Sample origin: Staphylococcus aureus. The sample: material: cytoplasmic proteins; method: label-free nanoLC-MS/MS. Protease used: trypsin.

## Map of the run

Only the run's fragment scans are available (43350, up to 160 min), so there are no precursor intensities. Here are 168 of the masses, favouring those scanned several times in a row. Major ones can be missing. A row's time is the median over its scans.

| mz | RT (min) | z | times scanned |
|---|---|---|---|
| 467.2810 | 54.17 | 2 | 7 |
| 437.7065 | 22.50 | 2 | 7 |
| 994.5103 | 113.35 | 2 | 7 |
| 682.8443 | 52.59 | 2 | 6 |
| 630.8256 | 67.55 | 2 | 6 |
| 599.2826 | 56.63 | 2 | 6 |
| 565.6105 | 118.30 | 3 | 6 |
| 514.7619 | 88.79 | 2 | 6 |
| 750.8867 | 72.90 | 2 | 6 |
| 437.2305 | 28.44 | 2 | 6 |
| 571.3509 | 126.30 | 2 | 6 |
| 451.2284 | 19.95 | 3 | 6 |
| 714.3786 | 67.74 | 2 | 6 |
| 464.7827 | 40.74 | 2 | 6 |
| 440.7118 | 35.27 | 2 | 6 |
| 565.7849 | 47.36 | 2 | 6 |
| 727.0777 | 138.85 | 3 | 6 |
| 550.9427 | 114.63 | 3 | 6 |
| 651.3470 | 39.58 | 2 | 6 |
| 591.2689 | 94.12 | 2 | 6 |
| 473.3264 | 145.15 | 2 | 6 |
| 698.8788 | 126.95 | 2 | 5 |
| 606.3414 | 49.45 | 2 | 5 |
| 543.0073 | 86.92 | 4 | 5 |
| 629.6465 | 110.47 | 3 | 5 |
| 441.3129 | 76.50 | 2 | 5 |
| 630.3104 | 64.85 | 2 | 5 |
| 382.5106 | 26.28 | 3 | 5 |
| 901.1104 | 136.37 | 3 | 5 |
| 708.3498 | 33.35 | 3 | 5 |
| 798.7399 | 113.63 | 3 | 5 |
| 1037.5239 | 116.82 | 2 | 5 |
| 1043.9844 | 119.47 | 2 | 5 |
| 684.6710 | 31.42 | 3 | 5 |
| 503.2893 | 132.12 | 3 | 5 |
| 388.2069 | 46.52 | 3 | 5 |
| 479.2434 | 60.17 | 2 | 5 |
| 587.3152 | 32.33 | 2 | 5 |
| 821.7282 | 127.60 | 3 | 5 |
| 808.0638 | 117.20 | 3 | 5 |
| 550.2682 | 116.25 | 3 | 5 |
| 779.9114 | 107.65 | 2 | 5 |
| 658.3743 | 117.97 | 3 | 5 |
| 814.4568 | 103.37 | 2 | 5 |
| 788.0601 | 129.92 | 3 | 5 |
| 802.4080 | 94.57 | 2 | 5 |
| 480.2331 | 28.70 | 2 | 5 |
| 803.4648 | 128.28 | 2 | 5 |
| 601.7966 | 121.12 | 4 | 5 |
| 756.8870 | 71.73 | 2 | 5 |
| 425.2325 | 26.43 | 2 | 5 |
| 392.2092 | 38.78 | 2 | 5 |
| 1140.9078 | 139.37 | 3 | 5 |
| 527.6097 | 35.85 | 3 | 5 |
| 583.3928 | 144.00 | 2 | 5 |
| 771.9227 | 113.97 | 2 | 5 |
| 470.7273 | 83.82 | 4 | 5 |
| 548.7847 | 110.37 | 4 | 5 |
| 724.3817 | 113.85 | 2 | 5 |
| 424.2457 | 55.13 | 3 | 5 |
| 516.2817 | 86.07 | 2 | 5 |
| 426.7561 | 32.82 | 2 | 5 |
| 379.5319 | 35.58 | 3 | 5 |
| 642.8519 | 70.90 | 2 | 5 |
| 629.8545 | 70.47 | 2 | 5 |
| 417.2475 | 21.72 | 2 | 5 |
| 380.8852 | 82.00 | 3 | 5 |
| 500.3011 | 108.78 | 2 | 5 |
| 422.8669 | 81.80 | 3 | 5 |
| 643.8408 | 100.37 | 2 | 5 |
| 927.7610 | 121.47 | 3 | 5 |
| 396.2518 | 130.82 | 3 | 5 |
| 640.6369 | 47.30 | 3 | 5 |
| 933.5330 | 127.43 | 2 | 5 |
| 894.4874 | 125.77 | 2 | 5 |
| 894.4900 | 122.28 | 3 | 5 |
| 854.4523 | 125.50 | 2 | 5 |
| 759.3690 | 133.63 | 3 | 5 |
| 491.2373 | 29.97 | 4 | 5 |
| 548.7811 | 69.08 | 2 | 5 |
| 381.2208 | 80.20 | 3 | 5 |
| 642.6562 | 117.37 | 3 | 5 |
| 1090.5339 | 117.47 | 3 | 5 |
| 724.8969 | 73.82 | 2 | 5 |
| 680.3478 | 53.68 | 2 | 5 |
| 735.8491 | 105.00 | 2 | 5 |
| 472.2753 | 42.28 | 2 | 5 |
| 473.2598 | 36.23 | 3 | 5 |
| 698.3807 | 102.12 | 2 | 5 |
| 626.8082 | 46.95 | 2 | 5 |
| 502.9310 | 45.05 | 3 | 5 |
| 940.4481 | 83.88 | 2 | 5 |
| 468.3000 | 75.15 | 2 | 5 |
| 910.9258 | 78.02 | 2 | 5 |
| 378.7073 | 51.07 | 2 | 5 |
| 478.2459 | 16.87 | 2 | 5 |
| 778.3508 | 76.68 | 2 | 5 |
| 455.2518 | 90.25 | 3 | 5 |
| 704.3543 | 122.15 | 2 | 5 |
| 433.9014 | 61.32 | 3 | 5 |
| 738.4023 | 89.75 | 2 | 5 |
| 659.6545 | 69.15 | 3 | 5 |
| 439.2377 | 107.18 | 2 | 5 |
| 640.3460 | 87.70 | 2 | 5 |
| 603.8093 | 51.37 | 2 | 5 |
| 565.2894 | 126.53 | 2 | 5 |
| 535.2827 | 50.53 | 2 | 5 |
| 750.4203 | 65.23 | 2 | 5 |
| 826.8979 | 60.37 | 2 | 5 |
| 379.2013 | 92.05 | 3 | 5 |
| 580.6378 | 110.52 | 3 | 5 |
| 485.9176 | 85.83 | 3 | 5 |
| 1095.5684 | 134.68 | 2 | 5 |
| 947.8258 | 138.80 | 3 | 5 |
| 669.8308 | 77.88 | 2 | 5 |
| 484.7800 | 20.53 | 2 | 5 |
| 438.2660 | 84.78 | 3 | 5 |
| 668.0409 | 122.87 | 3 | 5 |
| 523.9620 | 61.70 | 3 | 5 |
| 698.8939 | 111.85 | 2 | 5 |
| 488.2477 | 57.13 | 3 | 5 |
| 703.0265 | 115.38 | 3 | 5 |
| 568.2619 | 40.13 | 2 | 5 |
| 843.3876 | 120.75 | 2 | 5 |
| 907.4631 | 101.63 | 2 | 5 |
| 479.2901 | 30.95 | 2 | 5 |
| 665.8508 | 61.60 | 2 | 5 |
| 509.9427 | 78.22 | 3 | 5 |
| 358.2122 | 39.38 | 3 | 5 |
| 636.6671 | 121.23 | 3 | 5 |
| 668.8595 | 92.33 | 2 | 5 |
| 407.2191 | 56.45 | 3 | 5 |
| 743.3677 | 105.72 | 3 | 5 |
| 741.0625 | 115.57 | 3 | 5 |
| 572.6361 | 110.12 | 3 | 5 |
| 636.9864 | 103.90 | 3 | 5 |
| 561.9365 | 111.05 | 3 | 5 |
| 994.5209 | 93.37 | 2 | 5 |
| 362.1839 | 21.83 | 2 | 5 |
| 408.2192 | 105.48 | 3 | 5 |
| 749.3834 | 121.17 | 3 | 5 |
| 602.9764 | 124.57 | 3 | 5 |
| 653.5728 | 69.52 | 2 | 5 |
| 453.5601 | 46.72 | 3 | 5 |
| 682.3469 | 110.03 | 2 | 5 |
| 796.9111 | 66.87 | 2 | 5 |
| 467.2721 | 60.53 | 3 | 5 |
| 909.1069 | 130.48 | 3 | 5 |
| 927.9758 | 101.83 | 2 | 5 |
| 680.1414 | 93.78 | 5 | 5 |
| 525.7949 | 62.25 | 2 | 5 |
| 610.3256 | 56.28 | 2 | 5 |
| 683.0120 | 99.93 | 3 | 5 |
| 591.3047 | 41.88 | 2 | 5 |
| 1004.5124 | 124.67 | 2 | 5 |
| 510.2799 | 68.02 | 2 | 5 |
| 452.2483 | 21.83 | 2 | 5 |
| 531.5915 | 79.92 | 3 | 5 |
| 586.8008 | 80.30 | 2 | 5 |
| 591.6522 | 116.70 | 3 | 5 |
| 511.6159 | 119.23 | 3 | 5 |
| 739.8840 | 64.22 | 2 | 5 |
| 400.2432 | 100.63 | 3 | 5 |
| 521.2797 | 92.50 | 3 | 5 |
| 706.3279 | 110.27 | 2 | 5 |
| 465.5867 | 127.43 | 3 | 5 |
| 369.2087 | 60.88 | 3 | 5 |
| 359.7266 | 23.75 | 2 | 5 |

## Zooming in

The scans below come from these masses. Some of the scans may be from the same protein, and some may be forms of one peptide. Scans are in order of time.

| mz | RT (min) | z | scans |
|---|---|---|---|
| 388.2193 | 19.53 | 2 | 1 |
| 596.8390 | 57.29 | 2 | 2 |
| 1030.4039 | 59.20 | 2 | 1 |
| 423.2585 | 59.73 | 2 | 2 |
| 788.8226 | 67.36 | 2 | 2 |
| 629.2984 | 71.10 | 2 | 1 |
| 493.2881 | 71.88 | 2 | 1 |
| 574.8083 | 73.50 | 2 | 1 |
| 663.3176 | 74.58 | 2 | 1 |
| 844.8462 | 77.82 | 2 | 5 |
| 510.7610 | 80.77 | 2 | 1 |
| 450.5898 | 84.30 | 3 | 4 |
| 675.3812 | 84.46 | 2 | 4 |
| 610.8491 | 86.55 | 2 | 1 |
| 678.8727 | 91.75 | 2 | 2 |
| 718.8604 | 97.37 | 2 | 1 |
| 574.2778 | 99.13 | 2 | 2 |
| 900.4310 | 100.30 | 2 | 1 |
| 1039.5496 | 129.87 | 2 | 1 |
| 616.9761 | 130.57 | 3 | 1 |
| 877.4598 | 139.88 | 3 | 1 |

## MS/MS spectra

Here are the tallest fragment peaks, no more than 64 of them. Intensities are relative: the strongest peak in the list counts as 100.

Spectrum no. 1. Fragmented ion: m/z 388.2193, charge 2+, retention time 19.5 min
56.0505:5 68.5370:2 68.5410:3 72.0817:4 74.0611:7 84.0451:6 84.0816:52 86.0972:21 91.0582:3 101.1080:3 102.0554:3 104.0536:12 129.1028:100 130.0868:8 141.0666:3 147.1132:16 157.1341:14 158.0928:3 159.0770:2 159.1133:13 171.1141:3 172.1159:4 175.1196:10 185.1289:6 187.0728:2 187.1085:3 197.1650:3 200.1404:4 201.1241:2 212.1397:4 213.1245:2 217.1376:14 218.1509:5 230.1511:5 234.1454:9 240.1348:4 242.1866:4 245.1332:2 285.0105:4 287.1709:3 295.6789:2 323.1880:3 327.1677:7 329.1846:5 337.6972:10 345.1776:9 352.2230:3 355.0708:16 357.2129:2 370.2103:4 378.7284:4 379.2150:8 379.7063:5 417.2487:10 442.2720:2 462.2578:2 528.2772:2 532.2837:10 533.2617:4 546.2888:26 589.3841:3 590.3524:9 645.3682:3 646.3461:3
Marked peaks: nothing assigned
Possible peptides: none found

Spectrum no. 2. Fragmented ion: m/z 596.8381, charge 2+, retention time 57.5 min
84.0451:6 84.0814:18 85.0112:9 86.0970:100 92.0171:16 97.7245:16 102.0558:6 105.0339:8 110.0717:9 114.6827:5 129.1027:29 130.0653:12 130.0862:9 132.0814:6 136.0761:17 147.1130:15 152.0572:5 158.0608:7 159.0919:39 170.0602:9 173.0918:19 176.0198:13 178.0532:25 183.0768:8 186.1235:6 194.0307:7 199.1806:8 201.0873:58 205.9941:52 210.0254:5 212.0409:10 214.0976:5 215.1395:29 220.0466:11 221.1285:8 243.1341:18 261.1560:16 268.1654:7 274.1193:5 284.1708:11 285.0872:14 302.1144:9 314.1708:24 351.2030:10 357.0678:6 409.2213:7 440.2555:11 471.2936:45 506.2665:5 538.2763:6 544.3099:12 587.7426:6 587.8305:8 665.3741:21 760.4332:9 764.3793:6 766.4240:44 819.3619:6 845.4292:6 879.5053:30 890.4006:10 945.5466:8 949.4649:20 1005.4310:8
Marked peaks:
147.11	y1 +K
261.16	y2 +N
471.29	y4 +PI
665.37	y6 +GH
766.42	y7 +T
879.51	y8 +I
440.26	y8(2+)
201.09	b2 +EA
314.17	b3 +I
129.10	y1-H2O
130.09	y1-NH3
183.08	b2-H2O
102.06	a1
173.09	a2
587.83	prec-H2O(2+)
215.14	int. IT
409.22	int. ITGH
84.05	immonium E-H2O
84.08	immonium K-NH3
86.10	immonium L/I
110.07	immonium H
Possible peptides:
* EAIITGHPINK (confidence 99%)
Source protein: Putative TrmH family tRNA/rRNA methyltransferase (SAV0531, Q99W72)

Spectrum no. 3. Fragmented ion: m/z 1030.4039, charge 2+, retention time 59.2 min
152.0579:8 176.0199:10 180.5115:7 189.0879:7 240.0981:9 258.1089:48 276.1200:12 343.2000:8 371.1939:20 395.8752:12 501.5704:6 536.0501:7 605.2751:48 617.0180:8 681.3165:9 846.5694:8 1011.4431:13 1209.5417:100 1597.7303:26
Marked peaks: nothing assigned
Possible peptides: none found

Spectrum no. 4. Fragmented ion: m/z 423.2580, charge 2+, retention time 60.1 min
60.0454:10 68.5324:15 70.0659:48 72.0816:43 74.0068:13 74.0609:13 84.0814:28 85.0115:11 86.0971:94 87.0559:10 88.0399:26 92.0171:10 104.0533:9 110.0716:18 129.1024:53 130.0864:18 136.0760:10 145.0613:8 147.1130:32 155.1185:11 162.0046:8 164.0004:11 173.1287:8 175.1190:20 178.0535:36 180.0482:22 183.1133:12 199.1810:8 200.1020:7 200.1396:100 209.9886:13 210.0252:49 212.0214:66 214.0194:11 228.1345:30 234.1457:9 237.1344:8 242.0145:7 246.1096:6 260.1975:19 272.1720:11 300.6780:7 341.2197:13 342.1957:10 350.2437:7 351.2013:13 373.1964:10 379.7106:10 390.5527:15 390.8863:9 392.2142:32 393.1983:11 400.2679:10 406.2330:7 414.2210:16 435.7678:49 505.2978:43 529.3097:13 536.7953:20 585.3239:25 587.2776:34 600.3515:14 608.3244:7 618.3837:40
Marked peaks:
147.11	y1 +K
234.15	y2 +S
392.21	y4 +GT
505.30	y5 +I
618.38	y6 +I
228.13	b2 +NL
341.22	b3 +I
129.10	y1-H2O
130.09	y1-NH3
87.06	a1
200.14	a2
246.11	int. GTS
60.05	immonium S
74.06	immonium T
84.08	immonium K-NH3
86.10	immonium L/I
Possible peptides:
* NLIIGTSK (confidence 99%)
Source protein: Pyrroline-5-carboxylate reductase (proC, Q99TZ0)

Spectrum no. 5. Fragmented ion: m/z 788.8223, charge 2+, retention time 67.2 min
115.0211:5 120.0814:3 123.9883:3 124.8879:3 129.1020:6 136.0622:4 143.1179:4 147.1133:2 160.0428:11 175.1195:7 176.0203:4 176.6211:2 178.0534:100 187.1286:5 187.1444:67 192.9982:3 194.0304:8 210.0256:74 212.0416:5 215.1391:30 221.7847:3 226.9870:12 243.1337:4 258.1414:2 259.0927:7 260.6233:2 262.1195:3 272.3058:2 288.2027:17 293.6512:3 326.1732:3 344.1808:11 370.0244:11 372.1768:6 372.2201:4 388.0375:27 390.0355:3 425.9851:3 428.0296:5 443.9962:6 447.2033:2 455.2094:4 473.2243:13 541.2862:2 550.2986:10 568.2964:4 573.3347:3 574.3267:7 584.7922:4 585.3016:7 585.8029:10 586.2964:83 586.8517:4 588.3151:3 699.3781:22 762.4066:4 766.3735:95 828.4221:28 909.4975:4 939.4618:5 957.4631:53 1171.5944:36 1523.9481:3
Marked peaks: nothing assigned
Possible peptides: none found

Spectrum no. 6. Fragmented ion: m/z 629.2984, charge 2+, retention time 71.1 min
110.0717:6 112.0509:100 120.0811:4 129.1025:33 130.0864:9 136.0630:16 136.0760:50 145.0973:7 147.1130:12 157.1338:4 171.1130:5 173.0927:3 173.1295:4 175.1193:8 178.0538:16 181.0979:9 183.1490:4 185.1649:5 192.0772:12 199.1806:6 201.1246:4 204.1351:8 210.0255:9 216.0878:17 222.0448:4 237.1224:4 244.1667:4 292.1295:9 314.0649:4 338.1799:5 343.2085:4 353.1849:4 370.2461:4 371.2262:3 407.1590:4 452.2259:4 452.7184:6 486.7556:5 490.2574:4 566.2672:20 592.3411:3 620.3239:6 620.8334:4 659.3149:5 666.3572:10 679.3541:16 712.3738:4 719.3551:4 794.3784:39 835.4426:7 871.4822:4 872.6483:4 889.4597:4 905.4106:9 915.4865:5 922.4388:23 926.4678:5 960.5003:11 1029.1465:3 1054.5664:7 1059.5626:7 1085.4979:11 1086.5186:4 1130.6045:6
Marked peaks:
175.12	y1 +R
338.18	y2 +Y
452.23	y3 +N
566.27	y4 +N
679.35	y5 +I
794.38	y6 +D
922.44	y7 +Q
1085.50	y8 +Y
173.09	b2 +AT
905.41	y7-NH3
452.72	y7-H2O(2+)
145.10	a2
407.16	int. YQD
136.08	immonium Y
Possible peptides:
* ATYQDINNYR (confidence 99%)
Source protein: Na+/H+ antiporter (nhaK_2, A0A8G2I1Y4)
Probable co-eluting peptide: KAVAGLSEDQLK/2 at m/z 629.85, with y1 147.11, b4 370.25, y6 719.36, y8 889.46, y9 960.50, y10 1059.56, y11 1130.60

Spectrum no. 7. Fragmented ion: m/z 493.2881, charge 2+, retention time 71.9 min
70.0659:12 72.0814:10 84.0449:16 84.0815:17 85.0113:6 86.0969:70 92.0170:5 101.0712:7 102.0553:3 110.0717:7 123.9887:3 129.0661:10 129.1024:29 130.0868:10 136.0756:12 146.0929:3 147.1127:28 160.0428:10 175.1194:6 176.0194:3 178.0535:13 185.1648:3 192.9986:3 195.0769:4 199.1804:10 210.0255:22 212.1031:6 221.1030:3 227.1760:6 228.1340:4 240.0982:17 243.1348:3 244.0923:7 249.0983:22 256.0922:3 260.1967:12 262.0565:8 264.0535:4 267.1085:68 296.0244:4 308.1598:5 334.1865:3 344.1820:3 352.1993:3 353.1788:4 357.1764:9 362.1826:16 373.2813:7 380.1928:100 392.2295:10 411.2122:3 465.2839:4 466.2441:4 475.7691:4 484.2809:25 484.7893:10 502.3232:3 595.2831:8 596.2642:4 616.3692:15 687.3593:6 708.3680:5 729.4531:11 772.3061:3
Marked peaks:
147.11	y1 +K
260.20	y2 +L
373.28	y3 +I
502.32	y4 +E
616.37	y5 +N
729.45	y6 +I
129.10	y1-H2O
130.09	y1-NH3
240.10	b2-NH3
352.20	b3-H2O
353.18	b3-NH3
466.24	b4-H2O
595.28	b5-H2O
596.26	b5-NH3
708.37	b6-H2O
101.07	a1
484.28	prec-H2O(2+)
357.18	int. INE
84.04	immonium E-H2O
84.08	immonium K-NH3
86.10	immonium L/I
102.06	immonium E
Possible peptides:
* QQINEILK (confidence 99%)
Source protein: Putative TrmH family tRNA/rRNA methyltransferase (SAV0531, Q99W72)

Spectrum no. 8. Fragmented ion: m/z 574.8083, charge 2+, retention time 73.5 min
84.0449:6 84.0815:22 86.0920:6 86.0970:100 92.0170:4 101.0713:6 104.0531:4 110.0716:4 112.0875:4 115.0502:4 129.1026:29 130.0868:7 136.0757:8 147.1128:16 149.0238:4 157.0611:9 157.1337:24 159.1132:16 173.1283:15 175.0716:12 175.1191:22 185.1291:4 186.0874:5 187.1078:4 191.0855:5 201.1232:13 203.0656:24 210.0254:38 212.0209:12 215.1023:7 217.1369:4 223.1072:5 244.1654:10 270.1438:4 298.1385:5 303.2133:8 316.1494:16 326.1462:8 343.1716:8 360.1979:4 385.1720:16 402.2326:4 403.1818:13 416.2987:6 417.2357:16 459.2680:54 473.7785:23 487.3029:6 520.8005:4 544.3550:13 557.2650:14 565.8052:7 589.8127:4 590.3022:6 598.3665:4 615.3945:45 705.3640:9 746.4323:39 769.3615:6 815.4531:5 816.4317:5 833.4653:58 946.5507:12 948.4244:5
Marked peaks:
147.11	y1 +K
303.21	y2 +R
416.30	y3 +L
544.36	y4 +Q
615.39	y5 +A
746.43	y6 +M
833.47	y7 +S
417.24	y7(2+)
946.55	y8 +L
473.78	y8(2+)
203.07	b2 +SD
316.15	b3 +L
403.18	b4 +S
129.10	y1-H2O
130.09	y1-NH3
598.37	y5-NH3
815.45	y7-H2O
816.43	y7-NH3
298.14	b3-H2O
385.17	b4-H2O
175.07	a2
565.81	prec-H2O(2+)
173.13	int. LS-CO
201.12	int. LS
84.04	immonium Q-NH3
84.08	immonium K-NH3
86.10	immonium L/I
101.07	immonium Q
104.05	immonium M
112.09	immonium R-NH3
Possible peptides:
* SDLSMAQLRK (confidence 99%)
Source protein: Pyrroline-5-carboxylate reductase (proC, Q99TZ0)

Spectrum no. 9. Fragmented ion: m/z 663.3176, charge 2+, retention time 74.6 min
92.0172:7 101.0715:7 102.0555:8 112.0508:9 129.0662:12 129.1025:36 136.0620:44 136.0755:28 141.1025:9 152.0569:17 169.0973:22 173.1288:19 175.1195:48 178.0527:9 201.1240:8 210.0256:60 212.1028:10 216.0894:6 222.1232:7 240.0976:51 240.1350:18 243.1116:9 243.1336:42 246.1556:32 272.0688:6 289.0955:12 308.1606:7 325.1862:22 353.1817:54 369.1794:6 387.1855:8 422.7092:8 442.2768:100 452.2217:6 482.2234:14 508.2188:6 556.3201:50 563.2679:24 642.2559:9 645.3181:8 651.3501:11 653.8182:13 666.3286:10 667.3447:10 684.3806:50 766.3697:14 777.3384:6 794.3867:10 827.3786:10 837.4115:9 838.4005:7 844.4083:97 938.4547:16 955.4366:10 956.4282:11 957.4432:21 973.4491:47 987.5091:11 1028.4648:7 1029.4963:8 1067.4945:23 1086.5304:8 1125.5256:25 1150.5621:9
Marked peaks:
175.12	y1 +R
246.16	y2 +A
442.28	y4 +PV
556.32	y5 +N
684.38	y6 +Q
844.41	y7 +C(+57.02)
422.71	y7(2+)
973.45	y8 +E
1086.53	y9 +L
240.10	b2 +(-17.03)-QQ
353.18	b3 +L
482.22	b4 +E
642.26	b5 +C(+57.02)
667.34	y6-NH3
827.38	y7-NH3
955.44	y8-H2O
956.43	y8-NH3
212.10	a2
325.19	a3
243.13	int. LE
289.10	int. C(+57.02)Q
101.07	immonium Q
102.06	immonium E
Possible peptides:
* (-17.03)-QQLEC(+57.02)QNPVAR (confidence 99%)
Source protein: Pyrroline-5-carboxylate reductase (proC, Q99TZ0)

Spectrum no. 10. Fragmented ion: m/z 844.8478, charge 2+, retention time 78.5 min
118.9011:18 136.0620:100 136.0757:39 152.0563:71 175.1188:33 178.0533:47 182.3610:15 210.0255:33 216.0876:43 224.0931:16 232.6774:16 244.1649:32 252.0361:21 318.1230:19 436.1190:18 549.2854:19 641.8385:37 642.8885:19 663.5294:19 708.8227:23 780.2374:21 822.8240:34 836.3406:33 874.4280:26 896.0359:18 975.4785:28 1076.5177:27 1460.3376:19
Marked peaks: nothing assigned
Possible peptides: unidentified

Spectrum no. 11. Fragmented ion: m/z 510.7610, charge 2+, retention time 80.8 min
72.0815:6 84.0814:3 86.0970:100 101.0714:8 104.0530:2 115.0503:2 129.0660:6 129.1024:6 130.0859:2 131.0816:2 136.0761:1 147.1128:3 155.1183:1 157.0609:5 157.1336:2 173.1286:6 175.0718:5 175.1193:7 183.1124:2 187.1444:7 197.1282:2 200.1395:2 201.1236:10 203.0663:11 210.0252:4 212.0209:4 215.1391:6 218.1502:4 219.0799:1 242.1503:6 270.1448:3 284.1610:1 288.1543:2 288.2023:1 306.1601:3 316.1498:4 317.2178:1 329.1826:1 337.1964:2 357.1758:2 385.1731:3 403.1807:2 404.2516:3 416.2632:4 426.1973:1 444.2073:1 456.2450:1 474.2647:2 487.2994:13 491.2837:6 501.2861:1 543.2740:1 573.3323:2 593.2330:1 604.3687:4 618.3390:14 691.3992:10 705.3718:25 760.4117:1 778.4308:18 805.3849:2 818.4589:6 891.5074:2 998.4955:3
Relative to scan 8, the neutral mass is about 128.09 Da lighter. Recurring here: that scan's b2, b3 and b4. Shifted by that mass: scan 8's y2 to 175.12 (y1 here), y3 to 288.20 (y2 here), y4 to 416.26 (y3 here), y5 to 487.30 (y4 here), y6 to 618.34 (y5 here).
Marked peaks:
175.12	y1 +R
288.20	y2 +L
416.26	y3 +Q
487.30	y4 +A
618.34	y5 +M
705.37	y6 +S
818.46	y7 +L
203.07	b2 +SD
316.15	b3 +L
403.18	b4 +S
385.17	b4-H2O
175.07	a2
288.15	a3
173.13	int. LS-CO
183.11	int. LS-H2O
201.12	int. LS
219.08	int. SM
86.10	immonium L/I
101.07	immonium Q
104.05	immonium M
Possible peptides:
* SDLSMAQLR (confidence 99%)
Source protein: Pyrroline-5-carboxylate reductase (proC, Q99TZ0)
Probable co-eluting peptide: GALSSLSSVAK/2 at m/z 510.29, with b2 129.07, y1 147.11, y2 218.15, b3 242.15, y3 317.22, b4 329.18, y4 404.25, y5 491.28, y6 604.37, y7 691.40, y8 778.43

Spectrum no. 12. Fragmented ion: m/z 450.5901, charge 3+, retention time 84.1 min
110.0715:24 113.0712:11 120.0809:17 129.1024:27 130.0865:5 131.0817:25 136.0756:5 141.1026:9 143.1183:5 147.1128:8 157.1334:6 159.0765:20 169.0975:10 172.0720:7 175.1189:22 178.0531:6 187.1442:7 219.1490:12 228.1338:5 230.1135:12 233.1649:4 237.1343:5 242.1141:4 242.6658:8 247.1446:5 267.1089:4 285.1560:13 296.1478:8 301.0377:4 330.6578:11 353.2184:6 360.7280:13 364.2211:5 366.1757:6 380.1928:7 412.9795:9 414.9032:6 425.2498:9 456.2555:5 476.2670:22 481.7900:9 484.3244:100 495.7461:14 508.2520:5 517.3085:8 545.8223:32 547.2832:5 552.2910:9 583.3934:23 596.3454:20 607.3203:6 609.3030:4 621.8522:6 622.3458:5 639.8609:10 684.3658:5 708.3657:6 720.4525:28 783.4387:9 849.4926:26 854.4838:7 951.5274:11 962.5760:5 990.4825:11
Marked peaks:
175.12	y1 +R
484.32	y4 +PVI
242.67	y4(2+)
583.39	y5 +V
720.45	y6 +H
360.73	y6(2+)
849.49	y7 +E
425.25	y7(2+)
962.58	y8 +I
481.79	y8(2+)
517.31	y9(2+) +A
545.82	y10(2+) +G
596.35	y11(2+) +T
639.86	y12(2+) +S
159.08	b2 +AS
242.11	b3-H2O
131.08	a2
230.11	int. TGA
237.13	int. HV
267.11	int. EH
366.18	int. EHV
380.19	int. IEH
110.07	immonium H
Possible peptides:
* ASTGAIEHVPVIR (confidence 99%)
Source protein: Putative TrmH family tRNA/rRNA methyltransferase (SAV0531, Q99W72)

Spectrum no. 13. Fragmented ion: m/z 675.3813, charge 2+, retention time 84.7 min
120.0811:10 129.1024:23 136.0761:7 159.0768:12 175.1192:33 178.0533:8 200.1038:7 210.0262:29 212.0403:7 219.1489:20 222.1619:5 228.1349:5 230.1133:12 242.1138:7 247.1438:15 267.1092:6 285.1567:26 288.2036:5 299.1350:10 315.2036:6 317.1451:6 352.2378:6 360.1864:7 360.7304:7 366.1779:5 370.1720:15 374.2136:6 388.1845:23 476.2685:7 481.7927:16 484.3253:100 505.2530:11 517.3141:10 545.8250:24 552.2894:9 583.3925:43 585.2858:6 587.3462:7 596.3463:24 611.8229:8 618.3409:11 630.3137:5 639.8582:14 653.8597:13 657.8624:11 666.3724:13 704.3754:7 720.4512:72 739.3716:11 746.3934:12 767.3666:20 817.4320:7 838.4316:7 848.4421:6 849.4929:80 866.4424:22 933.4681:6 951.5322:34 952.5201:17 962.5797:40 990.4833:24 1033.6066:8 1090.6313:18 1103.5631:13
The same neutral mass as scan 12, at another charge. The peaks in common include that scan's y6(2+), y7, y8, y8(2+), y9(2+), y10(2+), y11(2+) and y12(2+).
Marked peaks:
175.12	y1 +R
288.20	y2 +I
484.33	y4 +PV
583.39	y5 +V
720.45	y6 +H
360.73	y6(2+)
849.49	y7 +E
962.58	y8 +I
481.79	y8(2+)
1033.61	y9 +A
517.31	y9(2+)
1090.63	y10 +G
545.83	y10(2+)
596.35	y11(2+) +T
639.86	y12(2+) +S
159.08	b2 +AS
317.15	b4 +TG
388.18	b5 +A
630.31	b7 +IE
767.37	b8 +H
866.44	b9 +V
587.35	y11-H2O(2+)
242.11	b3-H2O
299.14	b4-H2O
370.17	b5-H2O
360.19	a5
739.37	a8
666.37	prec-H2O(2+)
230.11	int. TGA
267.11	int. EH
366.18	int. EHV
Possible peptides:
* ASTGAIEHVPVIR (confidence 99%)
Source protein: Putative TrmH family tRNA/rRNA methyltransferase (SAV0531, Q99W72)

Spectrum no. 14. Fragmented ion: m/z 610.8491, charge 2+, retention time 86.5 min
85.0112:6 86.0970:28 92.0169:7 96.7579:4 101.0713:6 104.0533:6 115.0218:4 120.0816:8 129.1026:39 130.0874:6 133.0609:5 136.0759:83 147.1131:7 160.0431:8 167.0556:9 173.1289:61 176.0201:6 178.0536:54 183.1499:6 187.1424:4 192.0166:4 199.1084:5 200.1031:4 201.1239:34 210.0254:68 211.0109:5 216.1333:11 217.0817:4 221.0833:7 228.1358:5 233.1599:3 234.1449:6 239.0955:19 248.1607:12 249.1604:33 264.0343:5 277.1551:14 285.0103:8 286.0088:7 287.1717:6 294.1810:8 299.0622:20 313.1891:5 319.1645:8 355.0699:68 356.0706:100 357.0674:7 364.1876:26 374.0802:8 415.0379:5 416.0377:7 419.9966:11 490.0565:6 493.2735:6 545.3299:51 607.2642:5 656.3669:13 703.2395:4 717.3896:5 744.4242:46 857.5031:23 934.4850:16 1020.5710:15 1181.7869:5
Marked peaks:
147.11	y1 +K
234.14	y2 +S
545.33	y5 +PTI
744.42	y7 +AQ
857.50	y8 +I
1020.57	y9 +Y
201.12	b2 +SL
364.19	b3 +Y
129.10	y1-H2O
130.09	y1-NH3
216.13	y2-H2O
656.37	y6-NH3
173.13	a2
313.19	int. IAQ
86.10	immonium L/I
101.07	immonium Q
136.08	immonium Y
Possible peptides:
* SLYIAQPTISK (confidence 99%)
Source protein: LysR family transcriptional regulator (HH313_002634, A0ABD7A4G5)

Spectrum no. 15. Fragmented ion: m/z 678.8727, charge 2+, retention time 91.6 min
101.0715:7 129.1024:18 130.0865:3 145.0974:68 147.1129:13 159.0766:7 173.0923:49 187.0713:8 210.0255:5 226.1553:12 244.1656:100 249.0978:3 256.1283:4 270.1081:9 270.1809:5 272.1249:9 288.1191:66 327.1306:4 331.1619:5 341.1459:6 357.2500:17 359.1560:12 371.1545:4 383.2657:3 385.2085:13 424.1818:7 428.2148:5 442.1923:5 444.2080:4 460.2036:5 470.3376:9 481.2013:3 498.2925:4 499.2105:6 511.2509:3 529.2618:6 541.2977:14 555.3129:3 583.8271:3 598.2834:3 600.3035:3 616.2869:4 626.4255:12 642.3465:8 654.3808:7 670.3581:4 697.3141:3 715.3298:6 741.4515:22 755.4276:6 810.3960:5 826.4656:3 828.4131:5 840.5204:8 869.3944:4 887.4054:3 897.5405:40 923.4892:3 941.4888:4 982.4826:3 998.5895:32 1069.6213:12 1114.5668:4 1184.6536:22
Marked peaks:
147.11	y1 +K
244.17	y2 +P
357.25	y3 +I
470.34	y4 +I
626.43	y6 +GV
741.45	y7 +D
840.52	y8 +V
897.54	y9 +G
998.59	y10 +T
1069.62	y11 +A
1184.65	y12 +D
173.09	b2 +TA
288.12	b3 +D
359.16	b4 +A
460.20	b5 +T
887.41	b10
129.10	y1-H2O
130.09	y1-NH3
226.16	y2-H2O
583.83	y12-H2O(2+)
270.11	b3-H2O
341.15	b4-H2O
442.19	b5-H2O
499.21	b6-H2O
598.28	b7-H2O
869.39	b10-H2O
982.48	b11-H2O
145.10	a2
331.16	a4
670.36	prec-NH3(2+)
159.08	int. TG
187.07	int. AD
270.18	int. GVI
272.12	int. GVD
383.27	int. GVII
385.21	int. DGVI
Possible peptides:
* TADATGVDGVIIPK (confidence 99%)
Source protein: Putative TrmH family tRNA/rRNA methyltransferase (SAV0531, Q99W72)

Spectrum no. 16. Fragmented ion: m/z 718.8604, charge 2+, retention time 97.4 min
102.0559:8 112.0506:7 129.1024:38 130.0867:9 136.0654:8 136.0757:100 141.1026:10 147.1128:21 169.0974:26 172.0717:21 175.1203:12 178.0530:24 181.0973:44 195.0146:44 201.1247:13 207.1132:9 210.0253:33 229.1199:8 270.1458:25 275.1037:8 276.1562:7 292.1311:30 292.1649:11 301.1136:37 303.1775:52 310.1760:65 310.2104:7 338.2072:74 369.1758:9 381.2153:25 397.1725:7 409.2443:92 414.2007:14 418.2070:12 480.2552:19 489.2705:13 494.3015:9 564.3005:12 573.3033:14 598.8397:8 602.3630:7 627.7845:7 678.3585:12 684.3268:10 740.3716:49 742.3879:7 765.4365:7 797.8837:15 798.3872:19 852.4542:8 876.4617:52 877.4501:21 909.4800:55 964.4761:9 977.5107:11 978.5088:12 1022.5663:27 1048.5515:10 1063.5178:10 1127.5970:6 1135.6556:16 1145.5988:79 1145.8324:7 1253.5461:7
Marked peaks: nothing assigned
Possible peptides: no peptide assigned

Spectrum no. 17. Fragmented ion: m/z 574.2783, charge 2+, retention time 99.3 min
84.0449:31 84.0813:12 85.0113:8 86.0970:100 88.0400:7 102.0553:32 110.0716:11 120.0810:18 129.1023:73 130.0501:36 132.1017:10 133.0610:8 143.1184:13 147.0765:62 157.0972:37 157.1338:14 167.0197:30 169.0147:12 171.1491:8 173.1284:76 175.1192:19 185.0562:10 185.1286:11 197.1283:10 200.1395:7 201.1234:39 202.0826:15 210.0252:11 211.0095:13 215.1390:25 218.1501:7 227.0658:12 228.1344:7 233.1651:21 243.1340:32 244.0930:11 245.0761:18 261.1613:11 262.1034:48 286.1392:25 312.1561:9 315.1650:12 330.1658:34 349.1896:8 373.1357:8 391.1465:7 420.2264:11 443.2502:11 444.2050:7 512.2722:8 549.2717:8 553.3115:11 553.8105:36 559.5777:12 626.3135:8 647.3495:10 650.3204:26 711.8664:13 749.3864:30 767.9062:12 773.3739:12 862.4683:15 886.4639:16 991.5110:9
Marked peaks:
147.08	y1 +Q
262.10	y2 +D
391.15	y3 +E
201.12	b2 +SI
330.17	b3 +E
443.25	b4 +L
130.05	y1-NH3
244.09	y2-H2O
245.08	y2-NH3
373.14	y3-H2O
312.16	b3-H2O
512.27	b5-H2O
626.31	b6-H2O
173.13	a2
315.17	int. LSN
84.04	immonium E-H2O
86.10	immonium L/I
88.04	immonium D
102.06	immonium E
Possible peptides:
* SIELSNIEDQ (confidence 99%)
Source protein: a variant or close relative of Pyrroline-5-carboxylate reductase (proC, Q99TZ0)

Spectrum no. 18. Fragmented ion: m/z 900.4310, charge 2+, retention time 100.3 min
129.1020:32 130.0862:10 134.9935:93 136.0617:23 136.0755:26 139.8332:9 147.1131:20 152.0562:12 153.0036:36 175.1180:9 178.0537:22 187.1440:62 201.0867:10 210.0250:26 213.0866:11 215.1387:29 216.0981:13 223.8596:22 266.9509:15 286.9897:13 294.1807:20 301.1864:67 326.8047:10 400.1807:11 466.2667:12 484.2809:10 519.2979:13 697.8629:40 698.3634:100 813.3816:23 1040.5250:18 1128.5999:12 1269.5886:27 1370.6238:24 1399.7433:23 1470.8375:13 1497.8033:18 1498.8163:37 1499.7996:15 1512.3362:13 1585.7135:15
Marked peaks:
147.11	y1 +K
294.18	y2 +F
466.27	y4 +TA
698.36	y6 +MT
813.38	y7 +D
1040.53	y9 +NL
1269.59	y11 +ND
1370.62	y12 +T
1585.71	y14 +SQ
215.14	b2 +TI
129.10	y1-H2O
130.09	y1-NH3
187.14	a2
Possible peptides:
* TISQTNDNLDMTTAFK (confidence 99%)
Source protein: Choloylglycine hydrolase (NCTC7972_03018, A0A8G2M9S3)

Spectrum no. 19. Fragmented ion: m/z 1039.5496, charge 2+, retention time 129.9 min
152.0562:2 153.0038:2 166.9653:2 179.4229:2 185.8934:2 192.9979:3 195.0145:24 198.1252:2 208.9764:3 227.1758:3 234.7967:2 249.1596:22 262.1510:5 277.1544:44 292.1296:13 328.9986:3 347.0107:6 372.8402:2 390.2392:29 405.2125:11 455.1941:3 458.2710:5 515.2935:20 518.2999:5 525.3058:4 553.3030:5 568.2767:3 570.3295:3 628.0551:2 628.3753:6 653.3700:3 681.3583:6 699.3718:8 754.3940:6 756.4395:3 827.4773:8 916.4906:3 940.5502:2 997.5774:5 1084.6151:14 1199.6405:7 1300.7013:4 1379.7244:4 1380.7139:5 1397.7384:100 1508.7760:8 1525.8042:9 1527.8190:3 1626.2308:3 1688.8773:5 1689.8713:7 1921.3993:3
Marked peaks:
262.15	y2 +SR
458.27	y4 +PV
515.29	y5 +G
628.38	y6 +I
756.44	y7 +Q
827.48	y8 +A
940.55	y9 +L
997.58	y10 +G
1084.62	y11 +S
1199.64	y12 +D
1300.70	y13 +T
1397.74	y14 +P
699.37	y14(2+)
1525.80	y15 +Q
1688.88	y16 +Y
277.15	b2 +YL
390.24	b3 +L
553.30	b4 +Y
681.36	b5 +Q
1379.72	y14-H2O
1380.71	y14-NH3
1508.78	y15-NH3
754.39	y15-H2O(2+)
249.16	a2
525.31	a4
653.37	a5
227.18	int. LL
292.13	int. YQ
405.21	int. LYQ
518.30	int. LLYQ
1689.87	y16 isotope
Possible peptides:
* YLLYQPTDSGLAQIGPVSR (confidence 99%)
Source protein: Choloylglycine hydrolase (NCTC7972_03018, A0A8G2M9S3)

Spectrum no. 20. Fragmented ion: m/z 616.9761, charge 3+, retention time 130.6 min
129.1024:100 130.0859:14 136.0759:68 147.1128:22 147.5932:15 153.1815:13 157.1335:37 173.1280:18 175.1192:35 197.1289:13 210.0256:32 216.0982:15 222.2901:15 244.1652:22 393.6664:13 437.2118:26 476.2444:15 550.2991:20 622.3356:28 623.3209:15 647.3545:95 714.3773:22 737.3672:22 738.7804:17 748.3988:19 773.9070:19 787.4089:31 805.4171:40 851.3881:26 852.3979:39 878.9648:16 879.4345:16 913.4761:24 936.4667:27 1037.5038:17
Marked peaks:
175.12	y1 +R
437.21	y3 +FD
550.30	y4 +L
647.35	y5 +P
748.40	y6 +T
805.42	y7 +G
936.47	y8 +M
913.48	b8
787.41	y7-H2O
157.13	a2
Possible peptides:
* AIKDIENEMGTPLFDR (confidence 90%)
Source protein: LysR family transcriptional regulator (HH313_002634, A0ABD7A4G5)

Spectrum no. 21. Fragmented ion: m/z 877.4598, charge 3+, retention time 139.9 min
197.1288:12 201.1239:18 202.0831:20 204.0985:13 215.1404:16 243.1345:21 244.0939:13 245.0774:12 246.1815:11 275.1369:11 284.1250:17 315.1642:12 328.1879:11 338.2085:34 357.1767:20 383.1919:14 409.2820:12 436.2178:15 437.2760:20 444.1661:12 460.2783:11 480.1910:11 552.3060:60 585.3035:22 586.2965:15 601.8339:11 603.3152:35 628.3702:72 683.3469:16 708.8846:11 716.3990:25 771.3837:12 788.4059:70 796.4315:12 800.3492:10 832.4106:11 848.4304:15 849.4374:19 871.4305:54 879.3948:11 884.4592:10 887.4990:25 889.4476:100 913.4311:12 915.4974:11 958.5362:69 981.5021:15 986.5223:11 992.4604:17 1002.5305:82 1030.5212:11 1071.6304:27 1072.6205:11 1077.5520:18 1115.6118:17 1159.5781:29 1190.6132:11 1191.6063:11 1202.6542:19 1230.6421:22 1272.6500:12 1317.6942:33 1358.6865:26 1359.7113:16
Marked peaks: nothing assigned
Possible peptides: no peptide assigned

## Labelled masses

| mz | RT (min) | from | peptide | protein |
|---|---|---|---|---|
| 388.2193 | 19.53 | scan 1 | unlabelled | - |
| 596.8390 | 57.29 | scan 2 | EAIITGHPINK | SAV0531 |
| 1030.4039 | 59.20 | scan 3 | unlabelled | - |
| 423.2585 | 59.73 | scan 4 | NLIIGTSK | proC |
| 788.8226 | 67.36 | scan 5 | unlabelled | - |
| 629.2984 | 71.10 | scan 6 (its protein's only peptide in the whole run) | ATYQDINNYR | Na+/H+ antiporter (A0A8G2I1Y4) (rests on one peptide) |
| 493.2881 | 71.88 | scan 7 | QQINEILK | SAV0531 |
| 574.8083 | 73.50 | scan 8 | SDLSMAQLRK | proC |
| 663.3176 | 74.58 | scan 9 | (-17.03)-QQLEC(+57.02)QNPVAR | proC |
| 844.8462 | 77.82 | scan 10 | unlabelled | - |
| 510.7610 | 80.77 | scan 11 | SDLSMAQLR | proC |
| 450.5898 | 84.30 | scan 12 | ASTGAIEHVPVIR | SAV0531 |
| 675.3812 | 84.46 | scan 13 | ASTGAIEHVPVIR | SAV0531 |
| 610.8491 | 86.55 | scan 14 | SLYIAQPTISK | LysR family transcriptional regulator (A0ABD7A4G5) |
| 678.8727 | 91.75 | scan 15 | TADATGVDGVIIPK | SAV0531 |
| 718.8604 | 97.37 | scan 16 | unlabelled | - |
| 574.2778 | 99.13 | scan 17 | SIELSNIEDQ | a variant or close relative of proC |
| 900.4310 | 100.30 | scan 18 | TISQTNDNLDMTTAFK | Choloylglycine hydrolase (A0A8G2M9S3) |
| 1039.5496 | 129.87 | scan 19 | YLLYQPTDSGLAQIGPVSR | Choloylglycine hydrolase (A0A8G2M9S3) |
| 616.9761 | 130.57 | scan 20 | AIKDIENEMGTPLFDR | LysR family transcriptional regulator (A0ABD7A4G5) |
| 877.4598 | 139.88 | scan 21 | unlabelled | - |

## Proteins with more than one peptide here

- Scans 2, 7, 12, 13 and 15: 4 peptides of Putative TrmH family tRNA/rRNA methyltransferase (SAV0531, Q99W72). These scans cover residues 14-24, 34-41, 115-128 and 141-153 of its 248 residues.
- Scans 4, 8, 9, 11 and 17: 5 peptides of Pyrroline-5-carboxylate reductase (proC, Q99TZ0) or of its close relatives.
- Scans 14 and 20: 2 peptides of LysR family transcriptional regulator (HH313_002634, A0ABD7A4G5). These scans cover residues 24-50 of its 292 residues.
- Scans 18 and 19: 2 peptides of Choloylglycine hydrolase (NCTC7972_03018, A0A8G2M9S3). These scans cover residues 147-165 and 280-295 of its 370 residues.